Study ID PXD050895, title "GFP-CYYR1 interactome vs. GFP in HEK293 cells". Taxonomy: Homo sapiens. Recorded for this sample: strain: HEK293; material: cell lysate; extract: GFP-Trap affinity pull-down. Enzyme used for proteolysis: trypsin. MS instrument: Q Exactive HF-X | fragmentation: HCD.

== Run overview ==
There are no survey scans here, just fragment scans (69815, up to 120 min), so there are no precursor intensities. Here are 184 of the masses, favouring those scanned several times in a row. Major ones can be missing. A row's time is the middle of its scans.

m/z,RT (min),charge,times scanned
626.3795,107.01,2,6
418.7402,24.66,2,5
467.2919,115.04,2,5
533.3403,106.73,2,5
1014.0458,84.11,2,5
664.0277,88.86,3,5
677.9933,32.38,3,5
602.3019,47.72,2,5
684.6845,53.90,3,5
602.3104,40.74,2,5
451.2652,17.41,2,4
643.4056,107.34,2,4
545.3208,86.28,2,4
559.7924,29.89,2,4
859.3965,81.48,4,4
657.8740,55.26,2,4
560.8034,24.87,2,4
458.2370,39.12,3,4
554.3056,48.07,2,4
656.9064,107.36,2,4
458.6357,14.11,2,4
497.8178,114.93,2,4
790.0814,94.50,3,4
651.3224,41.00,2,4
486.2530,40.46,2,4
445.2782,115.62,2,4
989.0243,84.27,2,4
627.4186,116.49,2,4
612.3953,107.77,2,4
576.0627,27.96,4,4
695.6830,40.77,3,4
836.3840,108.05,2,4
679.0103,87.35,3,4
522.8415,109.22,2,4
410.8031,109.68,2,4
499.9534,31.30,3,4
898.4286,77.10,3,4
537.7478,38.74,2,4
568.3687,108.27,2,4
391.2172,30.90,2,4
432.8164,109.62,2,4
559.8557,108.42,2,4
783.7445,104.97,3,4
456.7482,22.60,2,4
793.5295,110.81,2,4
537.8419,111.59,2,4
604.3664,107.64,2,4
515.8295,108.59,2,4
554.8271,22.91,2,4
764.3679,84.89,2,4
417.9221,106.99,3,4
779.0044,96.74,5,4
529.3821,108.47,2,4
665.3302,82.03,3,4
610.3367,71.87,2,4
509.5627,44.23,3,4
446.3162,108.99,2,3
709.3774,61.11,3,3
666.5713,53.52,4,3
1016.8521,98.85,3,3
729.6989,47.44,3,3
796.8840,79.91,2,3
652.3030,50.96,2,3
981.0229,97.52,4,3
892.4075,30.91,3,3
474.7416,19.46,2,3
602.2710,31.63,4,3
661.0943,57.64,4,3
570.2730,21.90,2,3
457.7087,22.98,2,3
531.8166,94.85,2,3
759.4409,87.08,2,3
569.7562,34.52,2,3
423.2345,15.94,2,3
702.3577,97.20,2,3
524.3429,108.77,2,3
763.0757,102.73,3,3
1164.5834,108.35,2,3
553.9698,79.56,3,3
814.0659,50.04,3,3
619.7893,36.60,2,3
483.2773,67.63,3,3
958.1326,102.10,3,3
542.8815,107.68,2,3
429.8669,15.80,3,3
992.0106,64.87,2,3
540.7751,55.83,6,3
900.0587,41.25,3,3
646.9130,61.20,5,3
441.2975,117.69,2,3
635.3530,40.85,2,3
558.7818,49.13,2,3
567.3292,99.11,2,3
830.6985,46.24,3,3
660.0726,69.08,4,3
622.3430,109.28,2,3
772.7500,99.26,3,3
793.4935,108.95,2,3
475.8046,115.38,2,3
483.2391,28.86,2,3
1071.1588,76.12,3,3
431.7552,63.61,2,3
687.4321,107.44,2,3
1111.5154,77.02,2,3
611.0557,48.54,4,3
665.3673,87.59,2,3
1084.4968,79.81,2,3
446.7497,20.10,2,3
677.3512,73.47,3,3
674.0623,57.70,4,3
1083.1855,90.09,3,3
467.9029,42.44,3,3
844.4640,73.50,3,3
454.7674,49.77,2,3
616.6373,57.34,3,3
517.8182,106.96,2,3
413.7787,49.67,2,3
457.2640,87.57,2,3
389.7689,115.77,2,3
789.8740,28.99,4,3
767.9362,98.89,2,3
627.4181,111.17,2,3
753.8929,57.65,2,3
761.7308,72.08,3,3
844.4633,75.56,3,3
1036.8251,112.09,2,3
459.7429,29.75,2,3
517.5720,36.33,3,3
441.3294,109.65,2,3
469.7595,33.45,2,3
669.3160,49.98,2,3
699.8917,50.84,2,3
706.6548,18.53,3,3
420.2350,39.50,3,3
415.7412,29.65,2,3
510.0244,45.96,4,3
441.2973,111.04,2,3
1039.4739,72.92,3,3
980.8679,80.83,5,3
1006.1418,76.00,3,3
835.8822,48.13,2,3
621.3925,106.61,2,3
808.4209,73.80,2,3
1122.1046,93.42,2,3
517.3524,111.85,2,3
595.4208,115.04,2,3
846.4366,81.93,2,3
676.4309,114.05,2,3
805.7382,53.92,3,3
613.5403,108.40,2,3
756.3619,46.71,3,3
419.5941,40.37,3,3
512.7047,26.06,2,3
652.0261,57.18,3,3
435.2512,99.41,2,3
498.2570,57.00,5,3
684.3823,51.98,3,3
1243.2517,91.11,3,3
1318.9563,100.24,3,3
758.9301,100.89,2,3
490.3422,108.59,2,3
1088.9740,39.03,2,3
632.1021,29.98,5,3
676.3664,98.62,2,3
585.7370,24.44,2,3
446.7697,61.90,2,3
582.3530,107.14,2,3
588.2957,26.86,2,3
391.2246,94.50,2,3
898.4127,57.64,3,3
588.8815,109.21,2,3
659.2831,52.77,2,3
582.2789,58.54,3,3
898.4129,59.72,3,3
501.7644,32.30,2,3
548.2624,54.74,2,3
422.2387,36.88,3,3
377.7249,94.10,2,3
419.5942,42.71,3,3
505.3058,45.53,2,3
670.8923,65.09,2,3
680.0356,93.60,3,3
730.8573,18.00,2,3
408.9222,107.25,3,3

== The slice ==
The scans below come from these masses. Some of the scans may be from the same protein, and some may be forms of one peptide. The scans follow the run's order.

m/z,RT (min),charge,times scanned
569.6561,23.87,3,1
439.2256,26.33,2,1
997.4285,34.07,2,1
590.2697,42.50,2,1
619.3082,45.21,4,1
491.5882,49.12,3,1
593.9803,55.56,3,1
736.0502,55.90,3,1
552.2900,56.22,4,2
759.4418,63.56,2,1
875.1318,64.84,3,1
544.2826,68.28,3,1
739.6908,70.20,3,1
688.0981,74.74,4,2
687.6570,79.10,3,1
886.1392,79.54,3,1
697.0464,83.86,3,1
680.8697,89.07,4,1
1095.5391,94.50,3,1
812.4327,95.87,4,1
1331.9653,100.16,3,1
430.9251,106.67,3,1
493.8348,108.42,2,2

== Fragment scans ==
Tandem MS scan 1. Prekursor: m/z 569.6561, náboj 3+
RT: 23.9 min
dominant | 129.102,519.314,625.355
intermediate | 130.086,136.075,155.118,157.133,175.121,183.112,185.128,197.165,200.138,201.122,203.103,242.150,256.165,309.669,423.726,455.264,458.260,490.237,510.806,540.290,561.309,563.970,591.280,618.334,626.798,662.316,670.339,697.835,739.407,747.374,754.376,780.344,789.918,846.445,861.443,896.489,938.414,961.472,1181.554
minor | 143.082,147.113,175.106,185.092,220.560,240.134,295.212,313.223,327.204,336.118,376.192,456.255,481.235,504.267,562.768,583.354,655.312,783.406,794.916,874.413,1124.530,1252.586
Fragment ions: 129.102: y_1-H2O, 519.314: y_9++, 625.355: y_11++, 670.339: b_6, 739.407: y_13++, 458.260: b_4, 130.086: y_1-NH3, 147.113: y_1
Match: KTLDPDPAIRRPAEK, 90%
Source protein: Exportin-2 (CSE1L, P55060)
Probably co-isolated: KALAAAGYDVEKNNSR (3+), giving 200.138: b_2, 313.223: b_3, 376.192: y_3, 490.237: y_4, 583.354: b_7, 618.334: y_5, 747.374: y_6, 846.445: y_7, 861.443: b_9, 961.472: y_8, 1124.530: y_9, 1181.554: y_10, 1252.586: y_11

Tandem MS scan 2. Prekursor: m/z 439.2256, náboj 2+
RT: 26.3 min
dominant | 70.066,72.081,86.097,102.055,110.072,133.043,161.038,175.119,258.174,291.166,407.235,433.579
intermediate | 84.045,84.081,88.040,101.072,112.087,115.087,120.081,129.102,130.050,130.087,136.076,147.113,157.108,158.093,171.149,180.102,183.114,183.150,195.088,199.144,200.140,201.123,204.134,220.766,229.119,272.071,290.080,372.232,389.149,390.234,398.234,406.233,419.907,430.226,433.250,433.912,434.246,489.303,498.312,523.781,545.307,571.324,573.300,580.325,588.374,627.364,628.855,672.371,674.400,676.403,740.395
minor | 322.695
Fragment ions: 72.081: V immonium, 102.055: E immonium, 291.166: y_3, 161.038: b_2, 133.043: a_2, 489.303: y_5, 129.102: y_1-H2O, 390.234: y_4, 290.080: b_3, 84.045: E-H2O immonium, 588.374: y_6, 147.113: y_1, 84.081: K-NH3 immonium, 204.134: y_2, 130.087: y_1-NH3, 272.071: b_3-H2O, 389.149: b_4
Match: GCEVVVSGK, 99%
Source protein: Small ribosomal subunit protein uS3 (RPS3, P23396)

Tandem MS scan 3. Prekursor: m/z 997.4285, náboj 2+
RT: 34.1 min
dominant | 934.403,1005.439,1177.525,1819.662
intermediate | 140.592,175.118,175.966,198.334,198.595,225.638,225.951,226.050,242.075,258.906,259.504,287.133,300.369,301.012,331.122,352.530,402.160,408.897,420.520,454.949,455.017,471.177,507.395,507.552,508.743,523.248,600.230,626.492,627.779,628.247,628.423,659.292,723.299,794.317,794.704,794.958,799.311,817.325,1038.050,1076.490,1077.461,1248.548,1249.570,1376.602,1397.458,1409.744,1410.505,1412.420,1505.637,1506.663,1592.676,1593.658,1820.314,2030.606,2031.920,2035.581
Fragment ions: 934.403: y_9, 1005.439: y_10, 1177.525: y_12, 1076.490: y_11, 723.299: y_7, 1248.548: y_13, 402.160: b_5, 1376.602: y_14, 331.122: b_4, 175.118: y_1, 1592.676: y_16, 287.133: internal-SGAA, 523.248: y_5, 817.325: b_9, 242.075: b_3-H2O, 471.177: b_6-H2O, 1505.637: y_15, 799.311: b_9-H2O, 600.230: b_7-H2O
Match: DSGAASEQATAAPNPCSSSSR, 99%
Source protein: Lipase maturation factor 2 (LMF2, Q9BU23)

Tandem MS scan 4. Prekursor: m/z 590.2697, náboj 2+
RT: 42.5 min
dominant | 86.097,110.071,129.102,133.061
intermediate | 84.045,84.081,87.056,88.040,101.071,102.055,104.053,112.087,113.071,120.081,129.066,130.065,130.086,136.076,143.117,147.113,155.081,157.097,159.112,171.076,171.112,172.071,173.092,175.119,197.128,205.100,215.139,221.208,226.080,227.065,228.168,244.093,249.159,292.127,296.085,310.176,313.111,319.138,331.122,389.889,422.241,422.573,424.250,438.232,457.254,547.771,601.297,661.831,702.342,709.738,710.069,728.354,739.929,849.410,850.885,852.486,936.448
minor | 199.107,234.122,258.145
Fragment ions: 129.102: y_1-H2O, 84.081: K-NH3 immonium, 244.093: b_2, 120.081: F immonium, 147.113: y_1, 136.076: Y immonium, 84.045: Q-NH3 immonium, 101.071: Q immonium, 936.448: y_7, 227.065: b_2-NH3, 88.040: a_1, 130.086: y_1-NH3, 702.342: y_5, 310.176: y_2, 226.080: b_2-H2O, 601.297: y_4, 849.410: y_6, 331.122: b_3, 438.232: y_3, 313.111: b_3-H2O
Match: DQSFTYQYK, 99%
Source protein: Elongator complex protein 6 (ELP6, Q0PNE2)

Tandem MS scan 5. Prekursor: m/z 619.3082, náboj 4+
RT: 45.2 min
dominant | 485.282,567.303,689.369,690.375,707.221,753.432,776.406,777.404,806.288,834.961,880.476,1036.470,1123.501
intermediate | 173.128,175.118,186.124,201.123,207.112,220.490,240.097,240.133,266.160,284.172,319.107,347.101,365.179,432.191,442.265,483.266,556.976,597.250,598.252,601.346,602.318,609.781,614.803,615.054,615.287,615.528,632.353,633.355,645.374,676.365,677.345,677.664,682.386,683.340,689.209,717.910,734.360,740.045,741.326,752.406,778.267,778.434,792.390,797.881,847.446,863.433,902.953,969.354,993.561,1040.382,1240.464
Fragment ions: -
Match: none found

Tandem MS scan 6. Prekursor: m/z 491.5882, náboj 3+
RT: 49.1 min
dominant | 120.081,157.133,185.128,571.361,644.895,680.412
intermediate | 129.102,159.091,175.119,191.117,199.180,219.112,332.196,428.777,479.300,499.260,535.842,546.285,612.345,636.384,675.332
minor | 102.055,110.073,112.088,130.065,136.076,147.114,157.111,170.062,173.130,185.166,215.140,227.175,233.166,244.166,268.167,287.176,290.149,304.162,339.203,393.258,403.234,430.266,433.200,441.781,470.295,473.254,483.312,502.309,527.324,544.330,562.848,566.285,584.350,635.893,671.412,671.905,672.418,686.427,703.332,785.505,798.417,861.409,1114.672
Fragment ions: 175.119: y_1, 159.091: W immonium, 612.345: b_6, 546.285: y_4, 499.260: b_5, 675.332: y_5, 304.162: y_2, 584.350: a_6, 433.200: y_3, 861.409: y_6, 102.055: E immonium, 798.417: b_7
Match: AREAAIWELEER, 90%
Source protein: STE20-like serine/threonine-protein kinase (SLK, Q9H2G2)
Probably co-isolated: IAFAITAIKGVGRR (3+), giving 185.128: b_2, 332.196: b_3, 403.234: b_4, 544.330: y_5, 785.505: y_7

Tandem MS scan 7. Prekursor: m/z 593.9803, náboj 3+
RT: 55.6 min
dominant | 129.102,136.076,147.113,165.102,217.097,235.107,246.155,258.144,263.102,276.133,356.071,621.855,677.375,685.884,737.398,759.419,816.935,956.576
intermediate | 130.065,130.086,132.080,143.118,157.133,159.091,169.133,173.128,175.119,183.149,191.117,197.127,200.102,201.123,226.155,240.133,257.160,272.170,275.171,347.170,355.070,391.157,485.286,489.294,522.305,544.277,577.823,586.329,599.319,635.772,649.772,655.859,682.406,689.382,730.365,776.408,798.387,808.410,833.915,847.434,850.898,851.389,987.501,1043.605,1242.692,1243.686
Fragment ions: 235.107: a_2, 129.102: y_1-H2O, 263.102: b_2, 621.855: y_11++, 759.419: y_13++, 147.113: y_1, 677.375: y_12-NH3++, 816.935: y_14++, 258.144: y_2-NH3, 956.576: y_8, 685.884: y_12++, 130.086: y_1-NH3, 1043.605: y_9, 275.171: y_2, 257.160: y_2-H2O, 522.305: y_9++, 808.410: b_14-H2O++, 347.170: internal-FQA, 391.157: internal-DFQ, 1243.686: y_11 13C, 1242.692: y_11, 577.823: y_10-NH3++
Match: FDFQAQSPKELTLQK, 99%
Source protein: Vinexin (SORBS3, O60504)

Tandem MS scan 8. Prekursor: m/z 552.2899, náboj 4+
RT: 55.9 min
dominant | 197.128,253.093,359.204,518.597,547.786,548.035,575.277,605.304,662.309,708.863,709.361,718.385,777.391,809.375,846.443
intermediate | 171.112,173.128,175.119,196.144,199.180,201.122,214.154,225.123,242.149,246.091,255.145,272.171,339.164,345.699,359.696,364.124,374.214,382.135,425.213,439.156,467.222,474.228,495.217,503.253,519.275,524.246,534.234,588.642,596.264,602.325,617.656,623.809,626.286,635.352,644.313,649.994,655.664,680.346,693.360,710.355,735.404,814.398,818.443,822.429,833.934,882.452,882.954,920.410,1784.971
Fragment ions: 709.361: y_12++ 13C, 708.863: y_12++, 548.035: prec-NH3++++, 547.786: prec-H2O++++, 777.391: y_13++, 518.597: y_13+++, 588.642: y_15+++, 175.119: y_1, 602.325: y_5, 635.352: b_6-H2O, 655.664: y_17+++, 617.656: y_16+++, 882.954: y_15++ 13C, 214.154: a_2, 242.149: b_2, 374.214: y_3, 882.452: y_15++, 680.346: y_11++, 503.253: y_4, 425.213: b_4-H2O, 225.123: b_2-NH3, 623.809: y_10++, 693.360: y_18+++, 814.398: y_7, 833.934: y_14++, 339.164: b_3-NH3
Match: QLNSPLHGLERFPDVEAQR, 99%
Source protein: tRNA wybutosine-synthesizing protein 4 (LCMT2, O60294)
Probably co-isolated: SRVFDLQFSTDSPR (3+), giving 272.171: y_2, 359.204: y_3, 474.228: y_4, 575.277: y_5, 605.304: b_5, 662.309: y_6, 718.385: b_6, 809.375: y_7, 846.443: b_7

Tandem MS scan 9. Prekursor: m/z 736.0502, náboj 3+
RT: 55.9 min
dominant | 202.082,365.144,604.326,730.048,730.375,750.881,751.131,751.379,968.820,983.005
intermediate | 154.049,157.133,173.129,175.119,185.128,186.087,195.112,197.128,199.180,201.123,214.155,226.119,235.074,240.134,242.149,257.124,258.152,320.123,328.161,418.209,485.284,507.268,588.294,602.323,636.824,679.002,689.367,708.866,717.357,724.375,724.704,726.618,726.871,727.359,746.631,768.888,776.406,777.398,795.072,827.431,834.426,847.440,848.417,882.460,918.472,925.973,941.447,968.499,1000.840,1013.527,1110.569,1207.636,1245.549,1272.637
The same neutral mass as scan 8, at another charge and at about the same time. Shared peaks include scan 8's b_2, y_1, y_5, y_12++, y_13++ and y_15++.
Fragment ions: 730.375: prec-NH3+++, 730.048: prec-H2O+++, 983.005: y_17++, 882.460: y_15++, 777.398: y_13++, 175.119: y_1, 847.440: b_8, 214.155: a_2, 708.866: y_12++, 925.973: y_16++, 602.323: y_5, 717.357: y_6, 242.149: b_2, 768.888: y_13-NH3++
Match: QLNSPLHGLERFPDVEAQR, 99%
Source protein: tRNA wybutosine-synthesizing protein 4 (LCMT2, O60294)

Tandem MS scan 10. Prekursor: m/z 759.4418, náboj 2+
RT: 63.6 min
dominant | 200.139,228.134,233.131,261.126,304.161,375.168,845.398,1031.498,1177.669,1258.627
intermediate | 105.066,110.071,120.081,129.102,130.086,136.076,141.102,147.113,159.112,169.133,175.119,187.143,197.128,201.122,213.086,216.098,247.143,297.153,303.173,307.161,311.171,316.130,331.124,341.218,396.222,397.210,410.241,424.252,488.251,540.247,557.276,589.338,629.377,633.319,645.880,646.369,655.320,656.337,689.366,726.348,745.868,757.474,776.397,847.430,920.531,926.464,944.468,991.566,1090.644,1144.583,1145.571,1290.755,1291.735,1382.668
Fragment ions: 200.139: a_2, 228.134: b_2, 1177.669: y_11, 991.566: y_9, 175.119: y_1, 136.076: Y immonium, 341.218: b_3, 920.531: y_8, 645.880: y_12++, 1090.644: y_10, 410.241: b_4-H2O, 589.338: y_11++, 1290.755: y_12, 629.377: y_6, 757.474: y_7
Match: NLLSVAYKNVIGAR, 99%
Source protein: 14-3-3 protein epsilon (YWHAE, P62258)
Probably co-isolated: M(ox)INLSVPDTIDER (2+), giving 261.126: b_2, 304.161: y_2, 375.168: b_3, 488.251: b_4, 633.319: y_5, 845.398: y_7, 944.468: y_8, 1031.498: y_9, 1144.583: y_10, 1258.627: y_11

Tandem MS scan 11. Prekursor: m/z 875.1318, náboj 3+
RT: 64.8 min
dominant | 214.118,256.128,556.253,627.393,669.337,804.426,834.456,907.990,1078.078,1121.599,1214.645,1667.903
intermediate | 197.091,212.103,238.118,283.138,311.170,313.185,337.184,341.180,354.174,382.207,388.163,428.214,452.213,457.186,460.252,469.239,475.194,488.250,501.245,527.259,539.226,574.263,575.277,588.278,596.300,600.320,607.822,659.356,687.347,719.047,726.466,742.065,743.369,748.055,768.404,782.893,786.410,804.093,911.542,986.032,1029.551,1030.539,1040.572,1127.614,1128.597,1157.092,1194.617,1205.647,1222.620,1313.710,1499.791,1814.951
Fragment ions: 1078.078: y_21++, 256.128: internal-PAS, 627.393: y_5, 214.118: b_2, 1667.903: y_16, 1214.645: y_11, 834.456: y_16++, 907.990: y_17++, 1121.599: y_22++, 804.426: y_24+++ 13C, 238.118: internal-PAS-H2O, 911.542: y_8, 1313.710: y_12, 1205.647: y_24++, 488.250: internal-PSGVF, 804.093: y_24+++, 382.207: b_4, 341.180: internal-PSGV, 452.213: b_5-NH3, 469.239: b_5, 1029.551: y_20++, 283.138: internal-NPA, 311.170: b_3, 986.032: y_19++, 1127.614: y_10, 212.103: internal-NP, 197.091: b_2-NH3, 726.466: y_6, 1040.572: y_9, 1814.951: y_17, 607.822: y_11++
Match: VNPASPSGVFPASVVSSEGQVPNLKR, 99%
Source protein: tRNA wybutosine-synthesizing protein 4 (LCMT2, O60294)

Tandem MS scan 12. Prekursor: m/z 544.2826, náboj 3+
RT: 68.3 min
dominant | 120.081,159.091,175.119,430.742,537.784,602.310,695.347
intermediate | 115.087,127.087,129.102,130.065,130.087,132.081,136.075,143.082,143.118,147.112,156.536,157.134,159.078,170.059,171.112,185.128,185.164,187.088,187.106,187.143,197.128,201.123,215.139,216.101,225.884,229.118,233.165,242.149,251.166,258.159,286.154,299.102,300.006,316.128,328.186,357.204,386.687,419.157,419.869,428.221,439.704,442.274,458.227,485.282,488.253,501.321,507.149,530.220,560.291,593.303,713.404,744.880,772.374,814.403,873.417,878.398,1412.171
Fragment ions: 695.347: y_11++, 430.742: y_7++, 602.310: y_10++, 120.081: F immonium, 159.091: W immonium, 537.784: y_9++, 175.119: y_1, 143.082: b_2, 115.087: a_2, 744.880: y_12++, 488.253: y_8++, 501.321: y_4, 242.149: b_3, 593.303: y_10-H2O++, 286.154: internal-VW, 316.128: internal-WE, 201.123: internal-EV-CO, 251.166: y_4++, 713.404: y_6, 357.204: y_6++, 143.118: internal-AV-CO, 258.159: internal-VW-CO, 171.112: internal-AV, 229.118: internal-EV, 530.220: internal-WEVD
Match: AAVWEVDFPDVARR, 99%
Source protein: tRNA wybutosine-synthesizing protein 4 (LCMT2, O60294)

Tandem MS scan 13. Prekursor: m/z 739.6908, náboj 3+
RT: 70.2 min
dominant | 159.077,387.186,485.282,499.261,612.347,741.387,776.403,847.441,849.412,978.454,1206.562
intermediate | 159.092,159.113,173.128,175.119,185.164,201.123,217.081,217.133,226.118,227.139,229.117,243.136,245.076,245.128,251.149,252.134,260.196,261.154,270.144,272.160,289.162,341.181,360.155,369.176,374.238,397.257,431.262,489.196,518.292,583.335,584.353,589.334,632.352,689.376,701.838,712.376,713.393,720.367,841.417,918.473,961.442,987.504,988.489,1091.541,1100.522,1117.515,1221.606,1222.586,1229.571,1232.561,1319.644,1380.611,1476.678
Fragment ions: 741.387: b_6, 612.347: b_5, 499.261: b_4, 360.155: internal-PFD, 584.353: a_5, 713.393: a_6, 988.489: y_7, 1476.678: y_11, 841.417: y_6, 1232.561: y_9, 712.376: y_5, 397.257: y_3, 1100.522: b_9, 489.196: internal-EPFD, 583.335: y_4, 260.196: y_2, 1229.571: b_10, 159.092: W immonium, 1117.515: y_8
Match: RVENIEPFDEFEEWHLK, 99%
Source protein: tRNA wybutosine-synthesizing protein 4 (LCMT2, O60294)

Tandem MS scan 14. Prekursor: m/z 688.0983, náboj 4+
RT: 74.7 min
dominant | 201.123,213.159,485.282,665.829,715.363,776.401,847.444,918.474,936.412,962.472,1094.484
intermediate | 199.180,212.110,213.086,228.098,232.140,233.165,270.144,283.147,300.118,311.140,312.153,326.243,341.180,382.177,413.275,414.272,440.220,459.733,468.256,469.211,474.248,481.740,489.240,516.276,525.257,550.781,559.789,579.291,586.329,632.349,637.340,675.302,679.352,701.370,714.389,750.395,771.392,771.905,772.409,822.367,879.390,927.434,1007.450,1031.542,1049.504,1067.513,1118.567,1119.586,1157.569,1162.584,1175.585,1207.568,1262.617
Fragment ions: 665.829: b_12++, 936.412: y_9, 715.363: b_13++, 1094.484: y_11, 559.789: b_10++, 675.302: y_6, 879.390: y_8, 1007.450: y_10, 1118.567: b_10, 772.409: b_14++ 13C, 771.905: b_14++, 459.733: b_8++, 550.781: b_10-H2O++, 1031.542: b_9, 326.243: internal-VIL, 312.153: internal-PDV, 516.276: b_9++, 1207.568: y_12, 771.392: b_7, 822.367: y_7, 232.140: y_2, 300.118: internal-SPD, 489.240: y_4, 413.275: internal-VILS
Match: RYGHASVFLSPDVILSAGGFGEQEGR, 99%
Source protein: tRNA wybutosine-synthesizing protein 4 (LCMT2, O60294)

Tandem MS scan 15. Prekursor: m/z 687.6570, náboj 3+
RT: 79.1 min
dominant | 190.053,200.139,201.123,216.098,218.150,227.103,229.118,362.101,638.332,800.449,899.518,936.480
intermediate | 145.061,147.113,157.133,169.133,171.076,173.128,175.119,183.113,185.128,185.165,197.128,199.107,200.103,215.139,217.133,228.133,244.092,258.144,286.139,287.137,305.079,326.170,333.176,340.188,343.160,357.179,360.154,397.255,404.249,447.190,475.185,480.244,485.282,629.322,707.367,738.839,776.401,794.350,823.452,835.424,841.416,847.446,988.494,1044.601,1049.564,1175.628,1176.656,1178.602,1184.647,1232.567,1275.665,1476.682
Relative to scan 13, this peptide measures about 156.10 Da lighter. The peaks in common include that scan's y_3, y_6, y_7, y_9 and y_11. Shifted by that mass: scan 13's b_4 to 343.160 (b_3 here).
Fragment ions: 201.123: a_2, 229.118: b_2, 147.113: y_1, 738.839: y_11++, 1476.682: y_11, 343.160: b_3, 988.494: y_7, 1232.567: y_9, 794.350: y_12-H2O++, 841.416: y_6, 397.255: y_3
Match: VENIEPFDEFEEWHLK, 99%
Source protein: tRNA wybutosine-synthesizing protein 4 (LCMT2, O60294)

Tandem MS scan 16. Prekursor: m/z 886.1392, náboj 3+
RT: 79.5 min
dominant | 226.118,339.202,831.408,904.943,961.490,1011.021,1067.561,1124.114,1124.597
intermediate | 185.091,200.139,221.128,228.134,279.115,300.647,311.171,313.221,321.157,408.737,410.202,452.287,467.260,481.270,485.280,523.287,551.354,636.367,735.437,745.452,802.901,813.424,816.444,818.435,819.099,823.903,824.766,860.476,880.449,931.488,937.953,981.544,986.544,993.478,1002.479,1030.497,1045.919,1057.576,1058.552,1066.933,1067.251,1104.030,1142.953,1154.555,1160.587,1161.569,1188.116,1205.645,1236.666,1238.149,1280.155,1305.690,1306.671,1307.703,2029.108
Fragment ions: 961.490: y_18++, 1067.561: y_20++, 904.943: y_17++, 1011.021: y_19++, 831.408: y_16++, 226.118: internal-PQ, 1124.114: y_21++, 339.202: internal-PQL, 1236.666: y_23++, 452.287: internal-PQLL, 523.287: b_5, 551.354: internal-PQLLV, 931.488: y_8, 185.091: b_2, 1188.116: y_22++, 410.202: b_4, 1058.552: y_20-H2O++, 636.367: b_6, 880.449: prec-NH3+++, 735.437: b_7, 802.901: y_15++, 408.737: y_7++, 1280.155: y_24++
Match: PSPQLLVLFGSQTGTAQDVSERLGR, 99%
Source protein: NADPH-dependent diflavin oxidoreductase 1 (NDOR1, Q9UHB4)

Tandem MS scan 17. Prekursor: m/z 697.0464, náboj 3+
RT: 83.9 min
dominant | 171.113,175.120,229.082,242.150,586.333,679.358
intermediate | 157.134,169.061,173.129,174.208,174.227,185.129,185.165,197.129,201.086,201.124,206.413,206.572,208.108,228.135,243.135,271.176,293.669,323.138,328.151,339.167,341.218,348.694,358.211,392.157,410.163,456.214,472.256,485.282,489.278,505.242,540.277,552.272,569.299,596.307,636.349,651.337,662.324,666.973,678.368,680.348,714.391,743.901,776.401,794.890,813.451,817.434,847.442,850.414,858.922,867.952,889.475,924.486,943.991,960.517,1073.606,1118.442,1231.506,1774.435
Fragment ions: 242.150: b_3, 175.120: y_1, 171.113: b_2, 960.517: y_9, 714.391: b_7-H2O, 1073.606: y_10, 867.952: y_16++, 817.434: y_15++, 889.475: y_8, 743.901: y_14++, 924.486: y_17++
Match: VAALTFEANVLAELEKSGAR, 90%
Source protein: Ras-related protein Rab-34 (RAB34, Q9BZG1)

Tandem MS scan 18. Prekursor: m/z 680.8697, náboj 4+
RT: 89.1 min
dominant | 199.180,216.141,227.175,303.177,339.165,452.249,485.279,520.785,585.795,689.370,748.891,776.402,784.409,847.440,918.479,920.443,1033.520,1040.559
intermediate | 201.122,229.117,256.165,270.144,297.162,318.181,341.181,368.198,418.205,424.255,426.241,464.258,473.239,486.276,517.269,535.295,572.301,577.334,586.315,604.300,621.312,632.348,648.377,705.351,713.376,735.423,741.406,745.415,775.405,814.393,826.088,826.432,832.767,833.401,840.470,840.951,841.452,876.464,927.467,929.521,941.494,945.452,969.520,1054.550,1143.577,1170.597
Fragment ions: 776.402: y_7, 303.177: y_2, 199.180: a_2, 784.409: y_16++, 920.443: y_9, 748.891: y_15++, 452.249: y_13+++, 1040.559: b_10, 1033.520: y_10, 585.795: y_11++, 520.785: b_10++, 227.175: b_2, 1170.597: y_11, 713.376: y_14++, 833.401: y_8, 201.122: internal-IS, 841.452: y_17++ 13C, 604.300: y_5, 969.520: b_9, 418.205: y_3, 705.351: y_6, 648.377: b_13++, 876.464: y_18++, 517.269: y_4, 256.165: internal-ALA, 1054.550: y_22++, 621.312: y_12++, 741.406: b_7, 840.951: y_17++, 229.117: internal-VE, 840.470: b_8, 577.334: b_11++, 775.405: y_16-H2O++
Match: LIEEKGAVEALAAALAHISGATSVDQR, 99%
Source protein: Nucleolar RNA helicase 2 (DDX21, Q9NR30)

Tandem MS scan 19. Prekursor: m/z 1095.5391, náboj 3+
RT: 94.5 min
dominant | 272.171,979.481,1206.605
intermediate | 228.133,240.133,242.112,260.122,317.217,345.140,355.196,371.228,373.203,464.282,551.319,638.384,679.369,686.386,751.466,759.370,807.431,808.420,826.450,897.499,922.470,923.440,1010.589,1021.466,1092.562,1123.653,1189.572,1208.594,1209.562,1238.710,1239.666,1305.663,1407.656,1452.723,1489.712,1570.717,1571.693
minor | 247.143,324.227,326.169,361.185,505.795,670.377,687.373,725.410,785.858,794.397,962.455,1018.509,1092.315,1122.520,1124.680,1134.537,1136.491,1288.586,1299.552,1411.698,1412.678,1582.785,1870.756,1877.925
Fragment ions: 272.171: y_2, 979.481: b_17-NH3++, 1407.656: y_13, 1570.717: y_14, 371.228: b_3, 808.420: b_14++, 240.133: b_2-H2O, 1209.562: y_11, 759.370: y_7, 1021.466: y_9, 1122.520: y_10, 785.858: y_14++, 324.227: internal-IPI, 1877.925: b_16
Match: EKIPIIVGDYGPM(ox)WVYPTSTFDCVVADPR, 90%
Source protein: Sorting nexin-9 (SNX9, Q9Y5X1)

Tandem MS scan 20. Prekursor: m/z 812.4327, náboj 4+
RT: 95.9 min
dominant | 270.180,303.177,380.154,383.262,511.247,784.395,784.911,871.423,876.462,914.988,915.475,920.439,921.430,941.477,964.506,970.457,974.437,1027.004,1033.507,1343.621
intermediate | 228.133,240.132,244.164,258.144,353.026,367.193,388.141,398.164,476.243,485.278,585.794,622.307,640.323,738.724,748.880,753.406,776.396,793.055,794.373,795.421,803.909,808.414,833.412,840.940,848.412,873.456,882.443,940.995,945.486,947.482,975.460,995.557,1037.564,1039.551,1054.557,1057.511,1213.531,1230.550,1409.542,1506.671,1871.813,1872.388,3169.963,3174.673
Relative to scan 18, the neutral mass is about 526.25 Da heavier. Shared peaks include that scan's y_9, y_10, y_11++, y_15++, y_16++, y_17++, y_18++ and y_22++.
Fragment ions: 303.177: y_2, 920.439: y_9, 876.462: y_18++, 1033.507: y_10, 784.395: y_16++, 776.396: y_7, 585.794: y_11++, 753.406: b_7, 640.323: b_6, 940.995: y_19++, 833.412: y_8, 840.940: y_17++, 748.880: y_15++, 738.724: b_22+++, 240.132: internal-ISG-H2O, 258.144: internal-ISG, 1054.557: y_22++, 228.133: internal-GAV, 882.443: b_8, 622.307: b_6-H2O
Match: (pyro)-QSAEKLIEEKGAVEALAAALAHISGATSVDQR, 90%
Source protein: Nucleolar RNA helicase 2 (DDX21, Q9NR30)

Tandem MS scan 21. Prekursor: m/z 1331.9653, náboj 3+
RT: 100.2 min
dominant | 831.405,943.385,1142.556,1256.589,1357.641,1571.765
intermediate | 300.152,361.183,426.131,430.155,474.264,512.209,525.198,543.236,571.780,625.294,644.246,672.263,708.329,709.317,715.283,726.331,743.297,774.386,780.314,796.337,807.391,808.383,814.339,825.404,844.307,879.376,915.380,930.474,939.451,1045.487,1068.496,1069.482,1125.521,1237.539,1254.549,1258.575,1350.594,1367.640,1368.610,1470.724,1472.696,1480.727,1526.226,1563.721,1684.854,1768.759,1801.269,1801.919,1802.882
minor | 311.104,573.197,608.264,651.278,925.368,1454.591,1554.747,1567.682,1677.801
Fragment ions: 1142.556: y_11, 1357.641: y_13, 943.385: b_8, 1256.589: y_12, 831.405: y_8, 1571.765: y_15, 930.474: y_9, 1470.724: y_14, 814.339: b_7, 1684.854: y_16, 625.294: internal-PGNNEL, 361.183: y_3, 743.297: b_6, 512.209: internal-PGNNE, 430.155: internal-NEGE, 525.198: b_4, 474.264: y_4, 774.386: y_7, 672.263: b_5, 1045.487: y_10, 426.131: internal-M(ox)YD, 1526.226: y_29++, 571.780: y_11++, 796.337: b_7-H2O, 1125.521: y_11-NH3, 915.380: a_8, 300.152: internal-GEI, 573.197: internal-M(ox)YDF, 1454.591: b_13, 925.368: b_8-H2O, 608.264: b_5-CH4SO, 1567.682: b_14, 1554.747: y_15-NH3, 311.104: internal-M(ox)Y
Match: VM(ox)YDFAAEPGNNELTVNEGEIITITNPDVGGGWLEGR, 99%
Source protein: Sorting nexin-9 (SNX9, Q9Y5X1)

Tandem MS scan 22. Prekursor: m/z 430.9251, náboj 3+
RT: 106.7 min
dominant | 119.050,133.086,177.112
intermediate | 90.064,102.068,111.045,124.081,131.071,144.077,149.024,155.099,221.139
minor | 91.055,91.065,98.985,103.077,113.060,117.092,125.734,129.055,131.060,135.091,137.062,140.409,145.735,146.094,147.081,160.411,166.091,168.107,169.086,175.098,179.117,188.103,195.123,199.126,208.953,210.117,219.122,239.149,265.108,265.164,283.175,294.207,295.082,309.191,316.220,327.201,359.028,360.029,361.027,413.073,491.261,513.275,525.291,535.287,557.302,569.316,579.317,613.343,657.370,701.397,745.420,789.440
Fragment ions: -
Match: unassigned

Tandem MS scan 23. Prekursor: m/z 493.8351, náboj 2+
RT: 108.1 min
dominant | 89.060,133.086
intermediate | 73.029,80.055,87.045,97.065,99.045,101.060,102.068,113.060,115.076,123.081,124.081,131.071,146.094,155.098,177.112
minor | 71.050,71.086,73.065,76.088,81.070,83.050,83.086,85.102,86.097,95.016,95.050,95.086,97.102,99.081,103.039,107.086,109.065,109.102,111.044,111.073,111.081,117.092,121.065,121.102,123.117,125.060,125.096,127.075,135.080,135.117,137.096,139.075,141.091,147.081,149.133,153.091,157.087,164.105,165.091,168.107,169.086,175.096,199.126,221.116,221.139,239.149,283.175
Fragment ions: -
Match: no reliable match

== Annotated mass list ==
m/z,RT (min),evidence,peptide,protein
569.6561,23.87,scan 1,KTLDPDPAIRRPAEK,CSE1L
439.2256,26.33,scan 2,GCEVVVSGK,RPS3
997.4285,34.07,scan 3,DSGAASEQATAAPNPCSSSSR,LMF2
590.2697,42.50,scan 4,DQSFTYQYK,ELP6
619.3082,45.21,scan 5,unlabelled,-
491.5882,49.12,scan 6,AREAAIWELEER,SLK
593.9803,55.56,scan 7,FDFQAQSPKELTLQK,SORBS3
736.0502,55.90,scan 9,QLNSPLHGLERFPDVEAQR,LCMT2
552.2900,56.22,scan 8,QLNSPLHGLERFPDVEAQR,LCMT2
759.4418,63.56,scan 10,NLLSVAYKNVIGAR,YWHAE
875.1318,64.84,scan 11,VNPASPSGVFPASVVSSEGQVPNLKR,LCMT2
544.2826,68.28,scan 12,AAVWEVDFPDVARR,LCMT2
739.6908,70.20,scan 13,RVENIEPFDEFEEWHLK,LCMT2
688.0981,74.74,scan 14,RYGHASVFLSPDVILSAGGFGEQEGR,LCMT2
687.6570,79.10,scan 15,VENIEPFDEFEEWHLK,LCMT2
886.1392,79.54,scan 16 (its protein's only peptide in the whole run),PSPQLLVLFGSQTGTAQDVSERLGR,NDOR1 (rests on one peptide)
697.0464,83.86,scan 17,VAALTFEANVLAELEKSGAR,RAB34
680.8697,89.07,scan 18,LIEEKGAVEALAAALAHISGATSVDQR,DDX21
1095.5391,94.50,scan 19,EKIPIIVGDYGPM(ox)WVYPTSTFDCVVADPR,SNX9
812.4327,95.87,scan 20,(pyro)-QSAEKLIEEKGAVEALAAALAHISGATSVDQR,DDX21
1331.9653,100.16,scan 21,VM(ox)YDFAAEPGNNELTVNEGEIITITNPDVGGGWLEGR,SNX9
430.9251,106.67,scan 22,unlabelled,-
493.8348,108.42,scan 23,unlabelled,-

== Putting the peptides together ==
- Scans 8, 9, 11, 12, 13, 14 and 15: 6 peptides of tRNA wybutosine-synthesizing protein 4 (LCMT2, O60294). These scans cover residues 108-121, 237-255, 286-302 and 332-382 of its 686 residues.
- Scans 18 and 20: 2 peptides of Nucleolar RNA helicase 2 (DDX21, Q9NR30). These scans cover residues 596-627 of its 783 residues.
- Scans 19 and 21: 2 peptides of Sorting nexin-9 (SNX9, Q9Y5X1). These scans cover residues 7-43 and 230-258 of its 595 residues.